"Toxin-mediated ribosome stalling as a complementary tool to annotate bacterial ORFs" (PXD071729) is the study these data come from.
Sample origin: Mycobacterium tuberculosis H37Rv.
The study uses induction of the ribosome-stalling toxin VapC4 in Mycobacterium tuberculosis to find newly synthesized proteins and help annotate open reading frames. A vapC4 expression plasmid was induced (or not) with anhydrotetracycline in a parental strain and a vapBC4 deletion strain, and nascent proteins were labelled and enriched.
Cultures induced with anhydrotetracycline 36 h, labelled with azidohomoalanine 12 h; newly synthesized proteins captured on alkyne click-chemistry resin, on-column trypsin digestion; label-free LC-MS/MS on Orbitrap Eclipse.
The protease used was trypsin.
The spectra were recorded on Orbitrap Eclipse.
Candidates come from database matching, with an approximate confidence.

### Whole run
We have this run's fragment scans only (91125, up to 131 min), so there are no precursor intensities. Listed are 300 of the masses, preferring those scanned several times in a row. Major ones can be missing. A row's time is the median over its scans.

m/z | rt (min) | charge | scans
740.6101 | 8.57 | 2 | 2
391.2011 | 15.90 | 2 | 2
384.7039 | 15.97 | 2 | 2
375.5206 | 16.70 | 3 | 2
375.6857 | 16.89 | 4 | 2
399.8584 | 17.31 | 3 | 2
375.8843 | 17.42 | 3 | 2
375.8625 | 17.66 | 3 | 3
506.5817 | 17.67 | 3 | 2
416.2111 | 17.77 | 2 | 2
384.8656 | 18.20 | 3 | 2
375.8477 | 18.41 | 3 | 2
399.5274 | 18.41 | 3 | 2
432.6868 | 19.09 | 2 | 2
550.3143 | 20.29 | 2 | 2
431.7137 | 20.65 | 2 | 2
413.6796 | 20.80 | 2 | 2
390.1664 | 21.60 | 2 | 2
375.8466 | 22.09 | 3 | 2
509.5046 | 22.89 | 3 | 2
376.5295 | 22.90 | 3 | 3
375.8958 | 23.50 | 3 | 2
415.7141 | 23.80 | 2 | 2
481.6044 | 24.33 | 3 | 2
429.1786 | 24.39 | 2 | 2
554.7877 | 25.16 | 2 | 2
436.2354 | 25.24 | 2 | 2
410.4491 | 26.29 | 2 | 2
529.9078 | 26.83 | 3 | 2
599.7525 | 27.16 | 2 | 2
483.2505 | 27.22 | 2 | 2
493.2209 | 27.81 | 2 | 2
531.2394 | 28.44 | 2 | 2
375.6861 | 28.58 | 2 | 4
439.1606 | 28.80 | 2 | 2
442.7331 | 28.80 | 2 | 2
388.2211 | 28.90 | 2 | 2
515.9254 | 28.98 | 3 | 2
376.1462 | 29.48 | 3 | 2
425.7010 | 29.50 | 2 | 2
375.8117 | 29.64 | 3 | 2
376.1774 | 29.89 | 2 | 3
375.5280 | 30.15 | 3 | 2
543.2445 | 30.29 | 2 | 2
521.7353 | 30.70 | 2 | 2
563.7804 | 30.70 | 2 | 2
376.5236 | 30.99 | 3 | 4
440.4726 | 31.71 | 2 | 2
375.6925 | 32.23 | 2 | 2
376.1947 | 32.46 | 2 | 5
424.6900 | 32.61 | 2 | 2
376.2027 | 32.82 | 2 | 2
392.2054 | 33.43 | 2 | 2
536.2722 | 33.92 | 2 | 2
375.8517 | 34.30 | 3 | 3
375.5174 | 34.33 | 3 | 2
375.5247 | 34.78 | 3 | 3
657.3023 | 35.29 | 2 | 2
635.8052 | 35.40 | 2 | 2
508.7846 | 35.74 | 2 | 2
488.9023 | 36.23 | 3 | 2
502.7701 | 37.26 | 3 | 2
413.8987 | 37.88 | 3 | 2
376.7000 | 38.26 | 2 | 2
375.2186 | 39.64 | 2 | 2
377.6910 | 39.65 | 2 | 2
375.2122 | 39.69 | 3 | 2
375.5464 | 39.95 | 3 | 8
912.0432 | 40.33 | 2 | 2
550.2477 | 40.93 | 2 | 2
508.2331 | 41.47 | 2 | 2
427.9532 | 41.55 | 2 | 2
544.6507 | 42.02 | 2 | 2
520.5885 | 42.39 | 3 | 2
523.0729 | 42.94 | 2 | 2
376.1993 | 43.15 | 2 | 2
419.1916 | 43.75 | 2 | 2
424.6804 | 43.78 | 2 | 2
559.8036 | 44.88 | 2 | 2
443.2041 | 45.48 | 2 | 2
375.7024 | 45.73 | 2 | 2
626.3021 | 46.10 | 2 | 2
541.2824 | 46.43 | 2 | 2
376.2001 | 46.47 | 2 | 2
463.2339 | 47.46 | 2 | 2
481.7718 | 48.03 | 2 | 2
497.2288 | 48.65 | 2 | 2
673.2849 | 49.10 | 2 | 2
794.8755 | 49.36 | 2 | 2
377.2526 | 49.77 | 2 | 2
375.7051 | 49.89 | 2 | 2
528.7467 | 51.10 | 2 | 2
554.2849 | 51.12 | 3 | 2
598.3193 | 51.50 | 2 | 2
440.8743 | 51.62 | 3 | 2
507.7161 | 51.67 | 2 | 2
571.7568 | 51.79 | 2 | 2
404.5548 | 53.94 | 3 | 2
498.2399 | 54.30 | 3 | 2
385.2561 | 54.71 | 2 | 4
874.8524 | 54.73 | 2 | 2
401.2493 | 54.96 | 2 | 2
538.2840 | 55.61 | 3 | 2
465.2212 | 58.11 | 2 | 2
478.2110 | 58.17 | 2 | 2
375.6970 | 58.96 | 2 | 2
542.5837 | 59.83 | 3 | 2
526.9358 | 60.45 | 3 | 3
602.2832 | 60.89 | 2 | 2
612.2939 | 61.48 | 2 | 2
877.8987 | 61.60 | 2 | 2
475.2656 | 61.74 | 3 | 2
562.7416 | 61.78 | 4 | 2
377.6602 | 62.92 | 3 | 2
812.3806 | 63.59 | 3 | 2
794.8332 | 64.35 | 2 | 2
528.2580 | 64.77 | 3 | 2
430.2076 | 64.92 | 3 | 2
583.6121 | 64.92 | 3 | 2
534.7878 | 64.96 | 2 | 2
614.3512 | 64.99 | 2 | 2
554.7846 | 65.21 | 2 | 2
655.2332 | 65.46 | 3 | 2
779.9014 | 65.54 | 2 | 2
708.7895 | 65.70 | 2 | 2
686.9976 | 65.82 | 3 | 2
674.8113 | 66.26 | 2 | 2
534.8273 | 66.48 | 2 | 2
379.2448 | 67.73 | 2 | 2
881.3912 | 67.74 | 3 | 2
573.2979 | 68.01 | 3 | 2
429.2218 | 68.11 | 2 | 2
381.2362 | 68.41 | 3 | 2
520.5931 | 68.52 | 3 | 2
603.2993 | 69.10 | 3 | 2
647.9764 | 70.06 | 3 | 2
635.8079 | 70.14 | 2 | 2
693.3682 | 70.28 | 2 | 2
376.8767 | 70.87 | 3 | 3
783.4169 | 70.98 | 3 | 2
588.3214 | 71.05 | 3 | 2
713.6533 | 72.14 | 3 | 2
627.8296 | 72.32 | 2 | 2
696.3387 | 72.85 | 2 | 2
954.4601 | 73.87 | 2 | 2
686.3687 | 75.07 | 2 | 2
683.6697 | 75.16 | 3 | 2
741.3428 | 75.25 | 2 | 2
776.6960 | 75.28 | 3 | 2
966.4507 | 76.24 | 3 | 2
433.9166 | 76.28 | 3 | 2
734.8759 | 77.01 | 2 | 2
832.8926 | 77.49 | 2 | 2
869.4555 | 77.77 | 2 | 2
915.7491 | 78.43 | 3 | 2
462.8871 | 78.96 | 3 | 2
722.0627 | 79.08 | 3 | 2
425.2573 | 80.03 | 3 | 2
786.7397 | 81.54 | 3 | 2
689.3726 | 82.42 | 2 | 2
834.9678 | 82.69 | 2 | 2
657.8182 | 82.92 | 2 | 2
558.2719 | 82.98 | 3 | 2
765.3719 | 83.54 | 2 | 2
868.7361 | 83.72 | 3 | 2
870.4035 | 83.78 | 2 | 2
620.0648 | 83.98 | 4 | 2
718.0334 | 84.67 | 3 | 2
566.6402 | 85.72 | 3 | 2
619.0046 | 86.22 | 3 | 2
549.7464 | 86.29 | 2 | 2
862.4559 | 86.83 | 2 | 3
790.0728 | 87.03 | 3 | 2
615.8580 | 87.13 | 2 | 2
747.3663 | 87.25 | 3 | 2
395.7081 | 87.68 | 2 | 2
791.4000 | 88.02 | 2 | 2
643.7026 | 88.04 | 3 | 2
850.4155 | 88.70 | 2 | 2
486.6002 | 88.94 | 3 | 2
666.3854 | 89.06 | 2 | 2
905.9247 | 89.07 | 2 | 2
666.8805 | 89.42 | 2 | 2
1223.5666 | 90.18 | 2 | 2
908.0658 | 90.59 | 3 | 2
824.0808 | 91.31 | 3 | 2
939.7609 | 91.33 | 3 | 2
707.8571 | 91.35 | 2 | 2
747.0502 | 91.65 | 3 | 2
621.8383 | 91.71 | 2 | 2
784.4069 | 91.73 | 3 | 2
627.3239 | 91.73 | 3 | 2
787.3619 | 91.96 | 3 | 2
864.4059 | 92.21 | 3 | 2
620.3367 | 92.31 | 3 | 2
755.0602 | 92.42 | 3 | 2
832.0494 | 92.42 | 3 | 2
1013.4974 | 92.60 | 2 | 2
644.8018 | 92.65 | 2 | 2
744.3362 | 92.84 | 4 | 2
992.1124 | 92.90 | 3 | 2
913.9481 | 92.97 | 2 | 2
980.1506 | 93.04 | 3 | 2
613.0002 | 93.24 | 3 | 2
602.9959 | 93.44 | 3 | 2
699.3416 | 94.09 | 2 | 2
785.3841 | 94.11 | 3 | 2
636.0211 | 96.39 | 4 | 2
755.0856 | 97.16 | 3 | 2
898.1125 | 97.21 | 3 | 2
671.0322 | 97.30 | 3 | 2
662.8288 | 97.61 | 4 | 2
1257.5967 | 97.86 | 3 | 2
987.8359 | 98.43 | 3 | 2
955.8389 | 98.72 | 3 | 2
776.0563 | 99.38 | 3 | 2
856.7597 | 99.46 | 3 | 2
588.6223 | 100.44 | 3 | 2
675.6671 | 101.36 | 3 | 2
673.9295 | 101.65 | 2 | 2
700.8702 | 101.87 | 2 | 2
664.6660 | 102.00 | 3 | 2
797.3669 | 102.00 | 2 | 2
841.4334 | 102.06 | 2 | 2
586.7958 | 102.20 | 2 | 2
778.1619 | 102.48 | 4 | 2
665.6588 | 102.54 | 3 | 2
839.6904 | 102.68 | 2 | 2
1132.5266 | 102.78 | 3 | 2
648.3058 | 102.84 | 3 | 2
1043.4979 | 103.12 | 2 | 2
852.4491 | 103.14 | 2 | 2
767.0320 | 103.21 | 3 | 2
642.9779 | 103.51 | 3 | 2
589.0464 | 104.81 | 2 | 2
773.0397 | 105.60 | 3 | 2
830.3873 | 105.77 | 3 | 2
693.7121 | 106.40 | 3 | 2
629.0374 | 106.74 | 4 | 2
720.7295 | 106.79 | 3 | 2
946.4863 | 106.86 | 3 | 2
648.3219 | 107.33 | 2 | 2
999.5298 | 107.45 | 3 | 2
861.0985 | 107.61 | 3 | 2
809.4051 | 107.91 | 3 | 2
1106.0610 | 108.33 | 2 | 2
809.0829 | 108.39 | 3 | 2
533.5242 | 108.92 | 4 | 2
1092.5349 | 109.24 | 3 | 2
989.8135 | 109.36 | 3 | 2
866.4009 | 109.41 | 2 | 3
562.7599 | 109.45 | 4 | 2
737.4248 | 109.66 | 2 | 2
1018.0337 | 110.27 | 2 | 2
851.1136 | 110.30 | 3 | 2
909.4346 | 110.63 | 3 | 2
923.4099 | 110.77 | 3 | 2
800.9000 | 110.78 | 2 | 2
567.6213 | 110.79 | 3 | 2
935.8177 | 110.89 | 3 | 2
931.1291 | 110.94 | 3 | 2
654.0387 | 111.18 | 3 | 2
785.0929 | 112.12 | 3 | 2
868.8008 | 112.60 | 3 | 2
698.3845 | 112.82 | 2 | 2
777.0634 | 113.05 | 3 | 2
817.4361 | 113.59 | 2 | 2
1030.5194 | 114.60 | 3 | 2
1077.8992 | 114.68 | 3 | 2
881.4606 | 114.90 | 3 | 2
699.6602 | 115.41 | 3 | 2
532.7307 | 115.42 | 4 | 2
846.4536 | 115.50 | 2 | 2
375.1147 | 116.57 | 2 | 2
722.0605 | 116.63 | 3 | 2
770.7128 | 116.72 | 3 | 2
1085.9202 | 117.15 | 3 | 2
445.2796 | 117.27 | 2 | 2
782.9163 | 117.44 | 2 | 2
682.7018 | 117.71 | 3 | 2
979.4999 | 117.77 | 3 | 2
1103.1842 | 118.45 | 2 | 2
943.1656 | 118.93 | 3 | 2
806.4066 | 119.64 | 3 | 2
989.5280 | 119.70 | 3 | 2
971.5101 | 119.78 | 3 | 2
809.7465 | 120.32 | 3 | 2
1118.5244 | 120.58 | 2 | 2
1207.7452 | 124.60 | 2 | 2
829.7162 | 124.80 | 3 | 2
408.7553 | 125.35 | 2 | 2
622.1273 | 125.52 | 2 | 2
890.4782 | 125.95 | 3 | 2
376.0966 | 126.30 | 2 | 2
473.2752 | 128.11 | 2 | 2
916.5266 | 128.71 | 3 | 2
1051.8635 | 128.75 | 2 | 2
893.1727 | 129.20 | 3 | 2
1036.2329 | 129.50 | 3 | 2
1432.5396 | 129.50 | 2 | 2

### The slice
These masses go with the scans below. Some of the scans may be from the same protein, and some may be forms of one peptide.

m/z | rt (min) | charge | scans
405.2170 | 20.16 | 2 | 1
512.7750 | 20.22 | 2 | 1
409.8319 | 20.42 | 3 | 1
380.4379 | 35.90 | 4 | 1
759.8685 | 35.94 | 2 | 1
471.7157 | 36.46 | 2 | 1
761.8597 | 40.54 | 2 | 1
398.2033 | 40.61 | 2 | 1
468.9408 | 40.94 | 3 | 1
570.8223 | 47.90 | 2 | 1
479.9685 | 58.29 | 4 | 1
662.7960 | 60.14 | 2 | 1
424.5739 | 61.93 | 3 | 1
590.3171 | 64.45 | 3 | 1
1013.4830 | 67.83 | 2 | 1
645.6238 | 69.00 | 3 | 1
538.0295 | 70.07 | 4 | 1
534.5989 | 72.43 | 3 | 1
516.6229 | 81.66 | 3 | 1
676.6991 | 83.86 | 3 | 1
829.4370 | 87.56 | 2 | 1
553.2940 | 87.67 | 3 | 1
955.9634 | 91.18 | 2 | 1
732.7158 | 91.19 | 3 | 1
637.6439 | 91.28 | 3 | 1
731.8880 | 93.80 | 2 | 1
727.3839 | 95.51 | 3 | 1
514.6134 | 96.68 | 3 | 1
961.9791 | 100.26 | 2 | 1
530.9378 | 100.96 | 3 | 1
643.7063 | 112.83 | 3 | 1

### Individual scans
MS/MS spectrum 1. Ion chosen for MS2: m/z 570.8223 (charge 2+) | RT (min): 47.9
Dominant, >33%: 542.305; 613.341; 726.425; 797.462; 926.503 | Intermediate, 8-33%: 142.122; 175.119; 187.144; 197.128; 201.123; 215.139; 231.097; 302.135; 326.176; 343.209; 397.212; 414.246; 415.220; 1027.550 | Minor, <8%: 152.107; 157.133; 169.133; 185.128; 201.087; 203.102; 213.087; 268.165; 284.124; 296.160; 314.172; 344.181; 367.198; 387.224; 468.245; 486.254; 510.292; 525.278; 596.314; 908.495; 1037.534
Suggested sequence: LTEALAQAPAR (confidence 0.99)
Peak identities: 175.119: y1 +R; 343.209: y3 +PA; 414.246: y4 +A; 542.305: y5 +Q; 613.341: y6 +A; 726.425: y7 +L; 797.462: y8 +A; 926.503: y9 +E; 1027.550: y10 +T; 215.139: b2 +LT; 344.181: b3 +E; 415.220: b4 +A; 525.278: y5-17; 596.314: y6-17; 908.495: y9-18; 197.128: b2-18; 397.212: b4-18; 510.292: b5-18; 187.144: a2; 387.224: a4; 157.133: int AL-28; 185.128: int AL; 201.087: int EA; 203.102: int TE-28; 213.087: int TE-18; 231.097: int TE; 284.124: int TEA-18; 296.160: int EAL-18; 302.135: int TEA; 314.172: int EAL

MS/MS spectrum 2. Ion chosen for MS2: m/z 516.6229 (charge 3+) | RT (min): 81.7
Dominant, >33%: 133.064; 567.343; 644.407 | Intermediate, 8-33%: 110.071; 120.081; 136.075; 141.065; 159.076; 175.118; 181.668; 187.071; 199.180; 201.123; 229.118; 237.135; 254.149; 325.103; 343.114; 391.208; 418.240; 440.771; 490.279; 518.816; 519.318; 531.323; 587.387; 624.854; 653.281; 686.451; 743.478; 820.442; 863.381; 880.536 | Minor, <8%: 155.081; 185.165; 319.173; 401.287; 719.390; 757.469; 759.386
Suggested sequence: ADLDPGVHVILVSGR (confidence 0.99)
Peak identities: 175.118: y1 +R; 319.173: y3 +SG; 418.240: y4 +V; 531.323: y5 +L; 644.407: y6 +I; 743.478: y7 +V; 880.536: y8 +H; 440.771: y8^2; 518.816: y10^2 +GV; 567.343: y11^2 +P; 624.854: y12^2 +D; 187.071: b2 +AD; 159.076: a2; 155.081: int PG; 201.123: int DL-28; 229.118: int DL; 237.135: int VH; 254.149: int PGV; 391.208: int PGVH; 490.279: int PGVHV; 110.071: imm. H; 519.318: y10^2 13C

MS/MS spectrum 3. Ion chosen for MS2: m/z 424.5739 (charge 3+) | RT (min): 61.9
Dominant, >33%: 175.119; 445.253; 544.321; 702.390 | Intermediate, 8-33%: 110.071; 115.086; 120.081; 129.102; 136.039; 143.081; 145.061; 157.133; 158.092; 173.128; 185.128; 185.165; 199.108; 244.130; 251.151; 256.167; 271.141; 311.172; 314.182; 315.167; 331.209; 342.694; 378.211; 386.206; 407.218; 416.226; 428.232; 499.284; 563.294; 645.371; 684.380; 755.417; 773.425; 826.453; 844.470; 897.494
Suggested sequence: SGVLAAAGTVNGVR (confidence 0.99)
Peak identities: 175.119: y1 +R; 331.209: y3 +GV; 445.253: y4 +N; 544.321: y5 +V; 645.371: y6 +T; 702.390: y7 +G; 773.425: y8 +A; 844.470: y9 +A; 145.061: b2 +SG; 244.130: b3 +V; 499.284: b6 +LAA; 158.092: y1-17; 314.182: y3-17; 684.380: y7-18; 342.694: y7-18^2; 755.417: y8-18; 378.211: y8-18^2; 826.453: y9-18; 897.494: y10-18; 115.086: int AA-28; 143.081: int AA; 157.133: int LA-28; 185.128: int LA; 256.167: int LAA; 271.141: int VNG; 315.167: int TVN

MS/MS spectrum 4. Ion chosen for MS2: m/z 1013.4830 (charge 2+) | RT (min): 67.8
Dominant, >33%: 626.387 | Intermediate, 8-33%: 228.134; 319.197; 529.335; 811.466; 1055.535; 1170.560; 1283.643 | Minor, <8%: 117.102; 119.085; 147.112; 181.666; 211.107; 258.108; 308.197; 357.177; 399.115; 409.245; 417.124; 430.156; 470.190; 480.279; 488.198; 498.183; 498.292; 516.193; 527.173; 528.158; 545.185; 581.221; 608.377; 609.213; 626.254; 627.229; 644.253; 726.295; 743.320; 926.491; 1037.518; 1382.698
Suggested sequence: VQEGDDVLDEDGQPPITAK (confidence 0.99)
Peak identities: 147.112: y1 +K; 319.197: y3 +TA; 529.335: y5 +PI; 626.387: y6 +P; 811.466: y8 +GQ; 926.491: y9 +D; 1055.535: y10 +E; 1170.560: y11 +D; 1283.643: y12 +L; 228.134: b2 +VQ; 357.177: b3 +E; 644.253: b6 +GDD; 743.320: b7 +V; 608.377: y6-18; 1037.518: y10-18; 211.107: b2-17; 627.229: b6-17; 726.295: b7-17; 258.108: int QE; 308.197: int PPI; 409.245: int PPIT; 417.124: int EGDD; 430.156: int QEGD; 480.279: int PPITA

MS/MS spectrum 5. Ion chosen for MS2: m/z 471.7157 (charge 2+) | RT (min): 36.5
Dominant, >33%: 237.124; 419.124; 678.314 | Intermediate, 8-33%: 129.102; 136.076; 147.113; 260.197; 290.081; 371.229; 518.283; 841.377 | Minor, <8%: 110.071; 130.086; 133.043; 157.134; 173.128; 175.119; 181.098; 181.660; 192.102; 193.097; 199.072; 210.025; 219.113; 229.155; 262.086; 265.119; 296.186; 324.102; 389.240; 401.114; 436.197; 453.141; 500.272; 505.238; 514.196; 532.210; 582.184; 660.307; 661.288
Suggested sequence: TYC(cam)EELK (confidence 0.99)
Peak identities: 147.113: y1 +K; 260.197: y2 +L; 389.240: y3 +E; 518.283: y4 +E; 678.314: y5 +C(cam); 841.377: y6 +Y; 265.119: b2 +TY; 129.102: y1-18; 130.086: y1-17; 371.229: y3-18; 500.272: y4-18; 660.307: y5-18; 661.288: y5-17; 237.124: a2; 262.086: int C(cam)E-28; 290.081: int C(cam)E; 324.102: int YC(cam); 401.114: int C(cam)EE-18; 419.124: int C(cam)EE; 532.210: int C(cam)EEL; 582.184: int YC(cam)EE; 133.043: imm. C(cam); 136.076: imm. Y

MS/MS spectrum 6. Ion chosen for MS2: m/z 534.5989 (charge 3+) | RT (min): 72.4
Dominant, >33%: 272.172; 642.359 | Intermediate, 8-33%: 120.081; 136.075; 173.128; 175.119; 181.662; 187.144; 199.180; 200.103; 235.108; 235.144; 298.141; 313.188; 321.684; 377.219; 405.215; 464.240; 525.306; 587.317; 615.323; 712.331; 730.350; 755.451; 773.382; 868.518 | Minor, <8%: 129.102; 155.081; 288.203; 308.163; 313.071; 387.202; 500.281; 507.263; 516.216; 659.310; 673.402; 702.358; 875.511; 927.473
Suggested sequence: TIM(ox)APEAVGESLDPR (confidence 0.99)
Peak identities: 175.119: y1 +R; 272.172: y2 +P; 387.202: y3 +D; 500.281: y4 +L; 587.317: y5 +S; 773.382: y7 +GE; 659.310: b6; 730.350: b7 +A; 712.331: b7-18; 187.144: a2; 298.141: int APE

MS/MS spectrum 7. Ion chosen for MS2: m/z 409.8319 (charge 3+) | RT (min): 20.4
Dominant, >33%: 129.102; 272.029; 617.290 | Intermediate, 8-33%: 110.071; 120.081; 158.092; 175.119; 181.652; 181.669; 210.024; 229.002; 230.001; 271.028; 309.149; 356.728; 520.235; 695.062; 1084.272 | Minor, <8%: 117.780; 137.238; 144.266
Suggested sequence: not identified

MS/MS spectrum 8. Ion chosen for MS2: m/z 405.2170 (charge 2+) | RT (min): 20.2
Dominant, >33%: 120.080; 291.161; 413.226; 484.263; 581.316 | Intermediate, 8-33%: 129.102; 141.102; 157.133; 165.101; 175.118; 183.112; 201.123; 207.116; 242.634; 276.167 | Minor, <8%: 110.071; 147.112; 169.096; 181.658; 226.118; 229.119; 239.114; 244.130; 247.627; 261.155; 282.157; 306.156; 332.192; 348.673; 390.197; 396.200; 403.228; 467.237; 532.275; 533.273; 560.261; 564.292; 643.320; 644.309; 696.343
Suggested sequence: IDPAHTR (confidence 0.99)
Peak identities: 175.118: y1 +R; 276.167: y2 +T; 413.226: y3 +H; 484.263: y4 +A; 242.634: y4^2; 581.316: y5 +P; 291.161: y5^2; 696.343: y6 +D; 348.673: y6^2; 229.119: b2 +ID; 396.200: y3-17; 467.237: y4-17; 564.292: y5-17; 282.157: y5-18^2; 201.123: a2; 141.102: int PA-28; 169.096: int PA; 239.114: int HT; 306.156: int PAH; 110.071: imm. H

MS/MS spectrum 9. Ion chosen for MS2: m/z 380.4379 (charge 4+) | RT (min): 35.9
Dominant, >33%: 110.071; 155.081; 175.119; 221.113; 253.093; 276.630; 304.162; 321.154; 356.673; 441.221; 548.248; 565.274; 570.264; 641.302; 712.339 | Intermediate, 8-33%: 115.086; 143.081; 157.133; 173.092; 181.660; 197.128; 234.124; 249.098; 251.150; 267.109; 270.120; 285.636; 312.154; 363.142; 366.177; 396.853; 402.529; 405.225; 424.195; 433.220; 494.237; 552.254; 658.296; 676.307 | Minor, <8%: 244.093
Suggested sequence: EALHDQLAAEHER (confidence 0.99)
Peak identities: 175.119: y1 +R; 304.162: y2 +E; 441.221: y3 +H; 221.113: y3^2; 570.264: y4 +E; 285.636: y4^2; 641.302: y5 +A; 321.154: y5^2; 712.339: y6 +A; 356.673: y6^2; 402.529: y10^3; 424.195: y3-17; 552.254: y4-18; 276.630: y4-18^2; 433.220: b4-18; 548.248: b5-18; 676.307: b6-18; 173.092: a2; 115.086: int AA-28; 143.081: int AA; 244.093: int DQ; 249.098: int EH-18; 251.150: int LH; 253.093: int HD; 267.109: int EH; 366.177: int LHD; 494.237: int LHDQ; 110.071: imm. H

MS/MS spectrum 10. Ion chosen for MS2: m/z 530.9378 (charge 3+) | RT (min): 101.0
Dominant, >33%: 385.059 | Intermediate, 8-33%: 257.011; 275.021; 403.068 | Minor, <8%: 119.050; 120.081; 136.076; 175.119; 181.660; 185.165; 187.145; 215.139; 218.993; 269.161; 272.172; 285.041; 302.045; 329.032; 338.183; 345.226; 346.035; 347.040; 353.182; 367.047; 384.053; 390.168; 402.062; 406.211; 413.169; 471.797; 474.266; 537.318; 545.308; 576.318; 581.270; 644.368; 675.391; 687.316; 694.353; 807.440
Suggested sequence: VFAWPDAEVAVMGAK (confidence 0.60); or something else (confidence 0.40)
Peak identities: 406.211: y4; 576.318: y6 +AV; 675.391: y7 +V; 120.081: imm. F
Further peaks fit a co-eluting peptide: LDTLEDVLIQDYR, 3+, precursor 531.61. Ions: 175.119: y1; 338.183: y2; 581.270: y4; 687.316: b6; 694.353: y5; 807.440: y6

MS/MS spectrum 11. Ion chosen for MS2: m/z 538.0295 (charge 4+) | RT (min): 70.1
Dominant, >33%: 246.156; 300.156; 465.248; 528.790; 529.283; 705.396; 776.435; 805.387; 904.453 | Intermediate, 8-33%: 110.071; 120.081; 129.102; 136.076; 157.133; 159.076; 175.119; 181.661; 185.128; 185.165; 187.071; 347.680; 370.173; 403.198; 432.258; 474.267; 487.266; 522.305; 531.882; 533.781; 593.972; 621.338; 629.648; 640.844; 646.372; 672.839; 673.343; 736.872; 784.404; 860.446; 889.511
Suggested sequence: QGAIAVHQFEIM(ox)PRPPDAR (confidence 0.90)
Peak identities: 175.119: y1 +R; 246.156: y2 +A; 672.839: y11^2; 736.872: y12^2 +Q; 805.387: y13^2 +H; 593.972: y15^3 +AV; 347.680: y6-17^2; 640.844: y11-64^2; 522.305: b6-18; 533.781: precursor-17^4; 110.071: imm. H; 120.081: imm. F; 673.343: y11^2 13C

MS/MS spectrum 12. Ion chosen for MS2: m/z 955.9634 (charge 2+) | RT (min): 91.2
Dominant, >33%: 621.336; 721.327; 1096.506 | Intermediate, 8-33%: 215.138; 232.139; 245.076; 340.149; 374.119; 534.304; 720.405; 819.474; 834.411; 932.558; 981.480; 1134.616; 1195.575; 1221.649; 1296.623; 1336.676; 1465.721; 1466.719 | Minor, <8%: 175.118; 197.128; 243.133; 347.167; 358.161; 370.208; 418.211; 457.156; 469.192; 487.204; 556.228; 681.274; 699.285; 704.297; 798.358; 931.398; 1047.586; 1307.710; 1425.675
Suggested sequence: GMSGLEDSSDLVVSPYVR (confidence 0.99)
Peak identities: 175.118: y1 +R; 534.304: y4 +PYV; 621.336: y5 +S; 720.405: y6 +V; 819.474: y7 +V; 932.558: y8 +L; 1047.586: y9 +D; 1134.616: y10 +S; 1221.649: y11 +S; 1336.676: y12 +D; 1465.721: y13 +E; 1466.719: y13 13C
Further peaks fit a co-eluting peptide: EIDEETVDFIPNYDGR, 2+, precursor 956.43. Ions: 232.139: y2; 243.133: b2; 347.167: y3; 358.161: b3; 487.204: b4; 721.327: y6; 834.411: y7; 981.480: y8; 1096.506: y9; 1195.575: y10; 1296.623: y11; 1425.675: y12

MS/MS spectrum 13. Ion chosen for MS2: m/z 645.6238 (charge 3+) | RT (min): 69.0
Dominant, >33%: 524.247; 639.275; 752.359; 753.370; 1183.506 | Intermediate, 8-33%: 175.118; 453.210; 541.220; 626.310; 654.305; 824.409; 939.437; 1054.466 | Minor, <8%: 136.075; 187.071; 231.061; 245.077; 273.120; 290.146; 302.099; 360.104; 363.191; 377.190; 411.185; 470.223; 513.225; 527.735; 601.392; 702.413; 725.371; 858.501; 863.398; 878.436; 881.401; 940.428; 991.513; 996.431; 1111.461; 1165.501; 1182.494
Suggested sequence: SGVC(cam)HIVADDELDAYDR (confidence 0.99)
Peak identities: 175.118: y1 +R; 290.146: y2 +D; 453.210: y3 +Y; 524.247: y4 +A; 639.275: y5 +D; 752.359: y6 +L; 881.401: y7 +E; 996.431: y8 +D; 1111.461: y9 +D; 1182.494: y10 +A; 541.220: b5; 654.305: b6 +I; 753.370: b7 +V; 377.190: b7^2; 824.409: b8 +A; 939.437: b9 +D; 470.223: b9^2; 1054.466: b10 +D; 527.735: b10^2; 1183.506: b11 +E; 273.120: y2-17; 863.398: y7-18; 1165.501: b11-18; 513.225: a5; 626.310: a6; 187.071: int AD; 231.061: int DD; 245.077: int DE; 302.099: int ADD; 360.104: int DDE; 411.185: int C(cam)HI; 136.075: imm. Y

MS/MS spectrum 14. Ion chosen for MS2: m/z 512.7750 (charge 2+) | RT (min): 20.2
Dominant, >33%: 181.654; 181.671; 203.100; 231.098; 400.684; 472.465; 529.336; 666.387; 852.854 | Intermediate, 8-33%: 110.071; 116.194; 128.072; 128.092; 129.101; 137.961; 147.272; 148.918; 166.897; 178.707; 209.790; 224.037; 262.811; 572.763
Suggested sequence: TEQHPLATK (confidence 0.90)
Peak identities: 529.336: y5; 666.387: y6 +H; 231.098: b2 +TE; 129.101: y1-18; 203.100: a2; 110.071: imm. H

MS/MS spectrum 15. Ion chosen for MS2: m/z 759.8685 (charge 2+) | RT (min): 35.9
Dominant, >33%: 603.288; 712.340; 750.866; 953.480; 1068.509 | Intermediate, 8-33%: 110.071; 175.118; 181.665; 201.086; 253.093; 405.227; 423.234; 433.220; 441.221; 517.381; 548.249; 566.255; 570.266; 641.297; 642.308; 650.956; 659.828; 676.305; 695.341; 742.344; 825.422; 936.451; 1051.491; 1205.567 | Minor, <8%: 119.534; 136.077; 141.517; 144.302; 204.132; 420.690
Same neutral mass as scan 9, at another charge and at about the same time. Shared peaks include scan 9's y1, y3, y4, y5 and y6.
Suggested sequence: EALHDQLAAEHER (confidence 0.99)
Peak identities: 175.118: y1 +R; 441.221: y3 +HE; 570.266: y4 +E; 641.297: y5 +A; 712.340: y6 +A; 825.422: y7 +L; 953.480: y8 +Q; 1068.509: y9 +D; 1205.567: y10 +H; 603.288: y10^2; 659.828: y11^2 +L; 695.341: y12^2 +A; 201.086: b2 +EA; 566.255: b5 +LHD; 936.451: y8-17; 1051.491: y9-17; 433.220: b4-18; 548.249: b5-18; 676.305: b6-18; 750.866: precursor-18^2; 253.093: int HD; 110.071: imm. H

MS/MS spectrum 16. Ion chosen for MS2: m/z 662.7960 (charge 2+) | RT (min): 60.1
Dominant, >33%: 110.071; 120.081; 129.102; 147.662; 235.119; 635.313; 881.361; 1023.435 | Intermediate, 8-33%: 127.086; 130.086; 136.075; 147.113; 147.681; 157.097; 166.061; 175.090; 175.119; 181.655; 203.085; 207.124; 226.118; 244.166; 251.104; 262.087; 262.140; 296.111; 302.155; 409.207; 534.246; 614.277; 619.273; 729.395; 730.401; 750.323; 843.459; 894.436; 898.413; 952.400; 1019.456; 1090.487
Suggested sequence: AMVAAMTDMNNR (confidence 0.99)
Peak identities: 175.119: y1 +R; 534.246: y4 +MNN; 750.323: y6 +TD; 881.361: y7 +M; 952.400: y8 +A; 1023.435: y9 +A; 203.085: b2 +AM; 302.155: b3 +V; 175.090: a2

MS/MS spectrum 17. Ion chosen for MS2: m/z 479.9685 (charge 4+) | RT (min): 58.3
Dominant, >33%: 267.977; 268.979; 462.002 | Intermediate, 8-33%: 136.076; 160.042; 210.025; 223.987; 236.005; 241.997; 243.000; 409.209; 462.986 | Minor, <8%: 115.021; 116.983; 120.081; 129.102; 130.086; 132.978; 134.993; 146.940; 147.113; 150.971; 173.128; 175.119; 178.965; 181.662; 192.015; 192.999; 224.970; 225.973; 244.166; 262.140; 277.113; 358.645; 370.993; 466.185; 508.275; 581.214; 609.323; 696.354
Suggested sequence: no confident match

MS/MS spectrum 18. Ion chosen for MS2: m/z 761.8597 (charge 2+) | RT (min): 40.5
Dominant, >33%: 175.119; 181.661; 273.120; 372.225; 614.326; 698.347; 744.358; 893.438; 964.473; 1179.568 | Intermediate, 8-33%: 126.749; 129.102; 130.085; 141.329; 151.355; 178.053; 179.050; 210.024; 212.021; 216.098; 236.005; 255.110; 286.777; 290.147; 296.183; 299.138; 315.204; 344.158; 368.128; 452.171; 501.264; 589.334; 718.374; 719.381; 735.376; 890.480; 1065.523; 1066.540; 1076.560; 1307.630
Suggested sequence: TNGANTAGTFSEGPAK (confidence 0.99)
Peak identities: 315.204: y3 +PAK; 372.225: y4 +G; 501.264: y5 +E; 735.376: y7 +FS; 893.438: y9 +GT; 964.473: y10 +A; 1065.523: y11 +T; 1179.568: y12 +N; 1307.630: y14 +GA; 216.098: b2 +TN; 273.120: b3 +G; 344.158: b4 +A; 129.102: y1-18; 130.085: y1-17; 255.110: b3-18

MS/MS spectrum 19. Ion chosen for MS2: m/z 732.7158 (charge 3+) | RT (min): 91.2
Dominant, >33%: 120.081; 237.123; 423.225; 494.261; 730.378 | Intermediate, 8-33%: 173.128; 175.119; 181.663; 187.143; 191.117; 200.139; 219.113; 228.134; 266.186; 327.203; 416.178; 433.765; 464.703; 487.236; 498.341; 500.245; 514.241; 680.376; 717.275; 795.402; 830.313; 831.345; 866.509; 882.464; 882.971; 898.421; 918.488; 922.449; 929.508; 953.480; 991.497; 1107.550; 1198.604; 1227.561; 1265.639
Suggested sequence: TIM(ox)APEAVGESLDPRDPLLR (confidence 0.90)
Peak identities: 175.119: y1 +R; 498.341: y4 +PLL; 866.509: y7 +PRD; 433.765: y7^2; 882.464: y16^2; 991.497: y18^2 +M(ox)A; 898.421: b17^2; 187.143: a2; 882.971: y16^2 13C

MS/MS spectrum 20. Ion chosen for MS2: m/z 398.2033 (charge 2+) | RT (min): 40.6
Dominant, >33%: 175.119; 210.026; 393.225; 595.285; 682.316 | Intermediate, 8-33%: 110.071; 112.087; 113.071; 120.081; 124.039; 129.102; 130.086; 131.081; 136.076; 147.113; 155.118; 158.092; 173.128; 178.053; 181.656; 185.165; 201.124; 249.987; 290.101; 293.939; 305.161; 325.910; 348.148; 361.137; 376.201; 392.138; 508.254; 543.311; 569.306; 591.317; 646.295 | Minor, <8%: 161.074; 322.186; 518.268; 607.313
Suggested sequence: LSSDAFR (confidence 0.99)
Peak identities: 175.119: y1 +R; 322.186: y2 +F; 393.225: y3 +A; 508.254: y4 +D; 595.285: y5 +S; 682.316: y6 +S; 201.124: b2 +LS; 158.092: y1-17; 305.161: y2-17; 376.201: y3-17; 173.128: a2; 290.101: int SSD; 361.137: int SSDA; 112.087: imm. R-17; 120.081: imm. F

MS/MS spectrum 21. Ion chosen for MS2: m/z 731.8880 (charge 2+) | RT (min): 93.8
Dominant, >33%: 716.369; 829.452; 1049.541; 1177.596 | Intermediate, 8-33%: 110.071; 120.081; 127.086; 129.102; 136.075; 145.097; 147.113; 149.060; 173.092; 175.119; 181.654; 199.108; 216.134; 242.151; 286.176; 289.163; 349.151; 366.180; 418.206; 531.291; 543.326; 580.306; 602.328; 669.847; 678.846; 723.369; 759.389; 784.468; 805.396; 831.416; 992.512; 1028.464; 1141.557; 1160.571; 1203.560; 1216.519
Suggested sequence: TAIQGYLNALENR (confidence 0.99)
Peak identities: 175.119: y1 +R; 289.163: y2 +N; 418.206: y3 +E; 531.291: y4 +L; 602.328: y5 +A; 716.369: y6 +N; 829.452: y7 +L; 992.512: y8 +Y; 1049.541: y9 +G; 1177.596: y10 +Q; 173.092: b2 +TA; 286.176: b3 +I; 1160.571: y10-17; 580.306: y10-18^2; 145.097: a2; 723.369: precursor-17^2; 242.151: int IQ; 349.151: int QGY; 136.075: imm. Y

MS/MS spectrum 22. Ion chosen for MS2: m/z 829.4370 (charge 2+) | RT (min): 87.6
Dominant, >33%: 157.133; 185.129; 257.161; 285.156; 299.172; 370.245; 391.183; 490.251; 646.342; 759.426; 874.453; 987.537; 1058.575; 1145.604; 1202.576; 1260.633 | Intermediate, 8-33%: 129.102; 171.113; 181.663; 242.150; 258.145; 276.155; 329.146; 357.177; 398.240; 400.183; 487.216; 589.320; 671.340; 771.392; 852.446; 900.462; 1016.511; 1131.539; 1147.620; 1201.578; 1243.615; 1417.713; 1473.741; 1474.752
Suggested sequence: IAGGVDSALDIGVVDEK (confidence 0.99)
Peak identities: 276.155: y2 +EK; 391.183: y3 +D; 490.251: y4 +V; 589.320: y5 +V; 646.342: y6 +G; 759.426: y7 +I; 874.453: y8 +D; 987.537: y9 +L; 1058.575: y10 +A; 1145.604: y11 +S; 1260.633: y12 +D; 1473.741: y15 +GGV; 185.129: b2 +IA; 242.150: b3 +G; 299.172: b4 +G; 398.240: b5 +V; 671.340: b8 +DSA; 129.102: y1-18; 258.145: y2-18; 1243.615: y12-17; 157.133: a2; 370.245: a5; 171.113: int IG; 285.156: int AGGV; 329.146: int GGVD; 1474.752: y15 13C

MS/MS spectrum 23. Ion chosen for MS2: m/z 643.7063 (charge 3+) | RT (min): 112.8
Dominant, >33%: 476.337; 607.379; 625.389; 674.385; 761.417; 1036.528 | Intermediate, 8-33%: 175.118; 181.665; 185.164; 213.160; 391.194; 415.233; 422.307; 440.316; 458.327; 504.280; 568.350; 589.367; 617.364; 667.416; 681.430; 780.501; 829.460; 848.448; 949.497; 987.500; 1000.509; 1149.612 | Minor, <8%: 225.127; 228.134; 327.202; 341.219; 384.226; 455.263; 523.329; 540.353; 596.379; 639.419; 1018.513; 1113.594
Suggested sequence: VLGGLGVAIISTSSGLLTDR (confidence 0.99)
Peak identities: 175.118: y1 +R; 391.194: y3 +TD; 504.280: y4 +L; 617.364: y5 +L; 674.385: y6 +G; 761.417: y7 +S; 848.448: y8 +S; 949.497: y9 +T; 1036.528: y10 +S; 1149.612: y11 +I; 213.160: b2 +VL; 327.202: b4 +GG; 596.379: b7 +LGV; 667.416: b8 +A; 780.501: b9 +I; 1018.513: y10-18; 185.164: a2; 639.419: a8; 228.134: int LGG; 341.219: int LGGL

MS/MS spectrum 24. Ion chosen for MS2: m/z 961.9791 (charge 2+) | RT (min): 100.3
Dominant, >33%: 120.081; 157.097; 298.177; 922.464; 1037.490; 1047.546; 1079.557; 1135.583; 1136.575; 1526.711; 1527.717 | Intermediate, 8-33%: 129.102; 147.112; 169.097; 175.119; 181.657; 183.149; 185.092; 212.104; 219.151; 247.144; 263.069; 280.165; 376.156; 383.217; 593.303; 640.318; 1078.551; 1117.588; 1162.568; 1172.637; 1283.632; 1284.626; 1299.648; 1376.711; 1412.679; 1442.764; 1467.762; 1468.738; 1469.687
Suggested sequence: SPLVGGEFVDLTDAYSPR (confidence 0.99)
Peak identities: 175.119: y1 +R; 593.303: y5; 922.464: y8 +LTD; 1037.490: y9 +D; 1283.632: y11 +FV; 1412.679: y12 +E; 1469.687: y13 +G; 1526.711: y14 +G; 185.092: b2 +SP; 298.177: b3 +L; 280.165: b3-18; 157.097: a2; 219.151: int FV-28; 247.144: int FV; 120.081: imm. F; 1284.626: y11 13C; 1527.717: y14 13C

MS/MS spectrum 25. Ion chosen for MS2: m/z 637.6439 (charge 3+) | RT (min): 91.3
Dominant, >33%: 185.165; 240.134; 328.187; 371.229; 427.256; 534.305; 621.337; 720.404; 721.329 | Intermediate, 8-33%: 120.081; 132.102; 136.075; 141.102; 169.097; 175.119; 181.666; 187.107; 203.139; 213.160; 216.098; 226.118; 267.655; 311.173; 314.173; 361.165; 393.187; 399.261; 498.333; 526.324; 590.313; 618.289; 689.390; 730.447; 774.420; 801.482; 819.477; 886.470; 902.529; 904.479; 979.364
The same neutral mass as scan 12, at another charge and at about the same time. Shared peaks include that scan's y1, y4, y5, y6 and y7.
Suggested sequence: GMSGLEDSSDLVVSPYVR (confidence 0.90)
Peak identities: 175.119: y1 +R; 534.305: y4 +PYV; 267.655: y4^2; 621.337: y5 +S; 311.173: y5^2; 720.404: y6 +V; 819.477: y7 +V; 979.364: b10; 399.261: int LVVS; 136.075: imm. Y
Further peaks fit a co-eluting peptide: LVDVVYSQPAAL, 2+, precursor 637.85. Ions: 132.102: y1; 203.139: y2; 213.160: b2; 328.187: b3; 371.229: y4; 427.256: b4; 526.324: b5; 689.390: b6; 904.479: b8

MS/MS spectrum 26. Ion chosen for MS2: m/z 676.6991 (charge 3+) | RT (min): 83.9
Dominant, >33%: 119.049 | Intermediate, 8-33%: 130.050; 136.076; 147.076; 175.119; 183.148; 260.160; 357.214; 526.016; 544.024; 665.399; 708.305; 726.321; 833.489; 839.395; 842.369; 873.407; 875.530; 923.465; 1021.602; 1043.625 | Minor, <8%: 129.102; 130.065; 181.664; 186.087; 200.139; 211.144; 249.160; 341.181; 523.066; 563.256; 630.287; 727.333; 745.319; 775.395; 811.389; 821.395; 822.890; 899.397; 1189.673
Suggested sequence: YLM(ox)GSSALPAPVKPTAAPLQ (confidence 0.90)
Peak identities: 147.076: y1 +Q; 260.160: y2 +L; 357.214: y3 +P; 1021.602: y10; 839.395: b8; 130.050: y1-17; 708.305: b7-18; 775.395: b8-64; 249.160: a2; 341.181: int PTAA; 136.076: imm. Y

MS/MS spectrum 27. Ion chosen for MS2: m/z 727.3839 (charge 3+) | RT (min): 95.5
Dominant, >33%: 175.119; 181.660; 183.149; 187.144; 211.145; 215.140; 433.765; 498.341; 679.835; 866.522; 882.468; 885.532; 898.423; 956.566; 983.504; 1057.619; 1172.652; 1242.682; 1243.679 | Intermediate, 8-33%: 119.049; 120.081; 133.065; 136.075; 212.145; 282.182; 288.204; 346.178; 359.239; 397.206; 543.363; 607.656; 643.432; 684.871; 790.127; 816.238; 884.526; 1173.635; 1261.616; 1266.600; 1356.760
Against scan 19, the neutral mass is about 16.00 Da lighter. Recurring here: scan 19's y1, y4, y7, y7^2 and y16^2. Shifted by that mass, divided by the ion's charge: that scan's y18^2 to 983.504.
Suggested sequence: TIMAPEAVGESLDPRDPLLR (confidence 0.90)
Peak identities: 175.119: y1 +R; 288.204: y2 +L; 498.341: y4 +PL; 866.522: y7 +PRD; 433.765: y7^2; 882.468: y16^2; 983.504: y18^2 +MA; 215.140: b2 +TI; 346.178: b3 +M; 187.144: a2; 397.206: int PEAV

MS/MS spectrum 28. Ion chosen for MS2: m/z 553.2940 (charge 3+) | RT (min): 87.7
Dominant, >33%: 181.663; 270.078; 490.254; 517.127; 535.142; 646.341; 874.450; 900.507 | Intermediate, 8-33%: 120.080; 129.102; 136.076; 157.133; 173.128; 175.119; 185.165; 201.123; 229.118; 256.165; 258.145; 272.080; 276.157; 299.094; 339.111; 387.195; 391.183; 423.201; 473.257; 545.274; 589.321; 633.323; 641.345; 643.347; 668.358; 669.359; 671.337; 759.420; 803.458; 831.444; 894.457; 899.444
Same neutral mass as scan 22, at another charge and at about the same time. The peaks in common include that scan's b8, y2, y3, y4, y5, y6, y7 and y8.
Suggested sequence: IAGGVDSALDIGVVDEK (confidence 0.99)
Peak identities: 276.157: y2 +EK; 391.183: y3 +D; 490.254: y4 +V; 589.321: y5 +V; 646.341: y6 +G; 759.420: y7 +I; 874.450: y8 +D; 671.337: b8; 899.444: b10 +LD; 129.102: y1-18; 258.145: y2-18; 157.133: a2; 643.347: a8; 256.165: int GVV

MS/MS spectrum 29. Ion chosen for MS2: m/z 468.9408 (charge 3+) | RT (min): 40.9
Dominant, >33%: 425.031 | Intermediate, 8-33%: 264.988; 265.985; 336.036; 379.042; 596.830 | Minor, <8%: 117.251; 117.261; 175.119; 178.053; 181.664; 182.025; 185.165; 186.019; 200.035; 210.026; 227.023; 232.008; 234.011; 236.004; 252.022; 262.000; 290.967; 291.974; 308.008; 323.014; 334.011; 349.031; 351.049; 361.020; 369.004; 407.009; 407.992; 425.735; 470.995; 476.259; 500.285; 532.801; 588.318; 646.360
Suggested sequence: LVQLTGHRPVER (confidence 0.90)
Peak identities: 175.119: y1 +R; 500.285: y4 +PVE; 425.735: y7^2 +GHR; 476.259: y8^2 +T; 532.801: y9^2 +L; 596.830: y10^2 +Q; 646.360: y11^2 +V; 588.318: y10-17^2; 185.165: a2

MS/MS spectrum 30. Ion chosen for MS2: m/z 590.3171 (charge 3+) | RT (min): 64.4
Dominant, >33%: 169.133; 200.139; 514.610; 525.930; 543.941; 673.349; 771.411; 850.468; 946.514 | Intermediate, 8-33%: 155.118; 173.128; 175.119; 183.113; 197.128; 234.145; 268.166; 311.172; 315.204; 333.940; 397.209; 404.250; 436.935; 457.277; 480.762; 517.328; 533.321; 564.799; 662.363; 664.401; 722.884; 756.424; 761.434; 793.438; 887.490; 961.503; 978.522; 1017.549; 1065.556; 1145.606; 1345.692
Suggested sequence: NLPVAEQAGQVEMVKR (confidence 0.99)
Peak identities: 175.119: y1 +R; 533.321: y4 +MVK; 662.363: y5 +E; 761.434: y6 +V; 946.514: y8 +GQ; 1017.549: y9 +A; 1145.606: y10 +Q; 1345.692: y12 +AE; 673.349: y12^2; 722.884: y13^2 +V; 771.411: y14^2 +P; 514.610: y14^3; 564.799: y10-17^2; 200.139: a2; 268.166: int PVA; 397.209: int PVAE
Further peaks fit a co-eluting peptide: LSQGEFIAVSK, 2+, precursor 589.82. Ions: 234.145: y2; 404.250: y4; 664.401: y6; 850.468: y8; 978.522: y9; 1065.556: y10

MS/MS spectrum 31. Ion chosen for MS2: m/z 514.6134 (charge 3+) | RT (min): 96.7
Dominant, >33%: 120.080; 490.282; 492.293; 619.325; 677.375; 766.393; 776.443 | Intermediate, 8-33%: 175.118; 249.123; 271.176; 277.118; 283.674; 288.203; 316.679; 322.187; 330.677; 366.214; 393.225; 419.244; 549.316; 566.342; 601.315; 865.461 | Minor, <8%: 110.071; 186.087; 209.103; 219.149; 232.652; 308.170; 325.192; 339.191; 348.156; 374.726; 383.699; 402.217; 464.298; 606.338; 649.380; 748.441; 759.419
Suggested sequence: ALHAVGQVFEAMIR (confidence 0.99)
Peak identities: 175.118: y1 +R; 288.203: y2 +I; 419.244: y3 +M; 490.282: y4 +A; 619.325: y5 +E; 766.393: y6 +F; 383.699: y6^2; 865.461: y7 +V; 322.187: b3 +ALH; 393.225: b4 +A; 492.293: b5 +V; 549.316: b6 +G; 677.375: b7 +Q; 339.191: b7^2; 776.443: b8 +V; 271.176: y2-17; 402.217: y3-17; 601.315: y5-18; 330.677: b7-17^2; 759.419: b8-17; 464.298: a5; 649.380: a7; 186.087: int GQ; 209.103: int HA; 249.123: int FE-28; 277.118: int FE; 308.170: int HAV; 348.156: int FEA; 110.071: imm. H; 120.080: imm. F

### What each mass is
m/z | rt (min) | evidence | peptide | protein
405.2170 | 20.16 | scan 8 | IDPAHTR | accD6
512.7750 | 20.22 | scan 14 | TEQHPLATK | guaB
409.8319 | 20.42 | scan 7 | unknown | -
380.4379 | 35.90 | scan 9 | EALHDQLAAEHER | accD6
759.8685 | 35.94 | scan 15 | EALHDQLAAEHER | accD6
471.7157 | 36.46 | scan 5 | TYC(cam)EELK | mpt64
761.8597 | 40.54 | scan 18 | TNGANTAGTFSEGPAK | Rv2203
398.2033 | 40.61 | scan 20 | LSSDAFR | Rv2203
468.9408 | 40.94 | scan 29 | LVQLTGHRPVER | fadD36
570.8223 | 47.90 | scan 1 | LTEALAQAPAR | accD6
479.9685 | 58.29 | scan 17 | unknown | -
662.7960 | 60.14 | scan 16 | AMVAAMTDMNNR | cut6
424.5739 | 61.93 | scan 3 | SGVLAAAGTVNGVR | accD6
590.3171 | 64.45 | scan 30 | NLPVAEQAGQVEMVKR | guaB
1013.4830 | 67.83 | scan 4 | VQEGDDVLDEDGQPPITAK | gltD
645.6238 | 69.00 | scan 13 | SGVC(cam)HIVADDELDAYDR | accD6
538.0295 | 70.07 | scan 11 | QGAIAVHQFEIM(ox)PRPPDAR | gltD
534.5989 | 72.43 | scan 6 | TIM(ox)APEAVGESLDPR | accD6
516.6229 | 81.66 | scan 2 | ADLDPGVHVILVSGR | echA4
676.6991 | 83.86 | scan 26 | YLM(ox)GSSALPAPVKPTAAPLQ | gltD
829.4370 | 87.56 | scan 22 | IAGGVDSALDIGVVDEK | accD6
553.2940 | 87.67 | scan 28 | IAGGVDSALDIGVVDEK | accD6
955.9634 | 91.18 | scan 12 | GMSGLEDSSDLVVSPYVR | guaB
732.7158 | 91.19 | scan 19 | TIM(ox)APEAVGESLDPRDPLLR | accD6
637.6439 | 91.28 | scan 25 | GMSGLEDSSDLVVSPYVR | guaB
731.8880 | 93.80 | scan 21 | TAIQGYLNALENR | Rv2203
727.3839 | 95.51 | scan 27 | TIMAPEAVGESLDPRDPLLR | accD6
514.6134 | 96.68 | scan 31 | ALHAVGQVFEAMIR | accD6
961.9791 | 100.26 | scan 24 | SPLVGGEFVDLTDAYSPR | punA
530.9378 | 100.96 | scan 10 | VFAWPDAEVAVMGAK (uncertain) | accD6, if the peptide is right
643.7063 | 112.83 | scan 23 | VLGGLGVAIISTSSGLLTDR | rpsH

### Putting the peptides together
- Scans 1, 3, 6, 8, 9, 13, 15, 19, 22, 27, 28 and 31: 9 peptides of Biotin-dependent acetyl-/propionyl-coenzyme A carboxylase beta6 subunit (accD6, P9WQH5). These scans cover residues 2-21, 40-53, 107-120, 188-204, 415-451 and 454-464 of its 473 residues. Scan 10 may belong here too.
- Scans 4, 11 and 26: 3 peptides of Glutamate synthase [NADPH] small chain (gltD, P9WN19). These scans cover residues 268-286, 309-327 and 469-488 of its 488 residues.
- Scans 12, 14, 25 and 30: 3 peptides of Inosine-5'-monophosphate dehydrogenase (guaB, P9WKI7). These scans cover residues 4-21, 109-124 and 239-247 of its 529 residues.
- Scans 18, 20 and 21: 3 peptides of Uncharacterized protein Rv2203 (Rv2203, P9WLI7). These scans cover residues 99-127 and 156-162 of its 230 residues.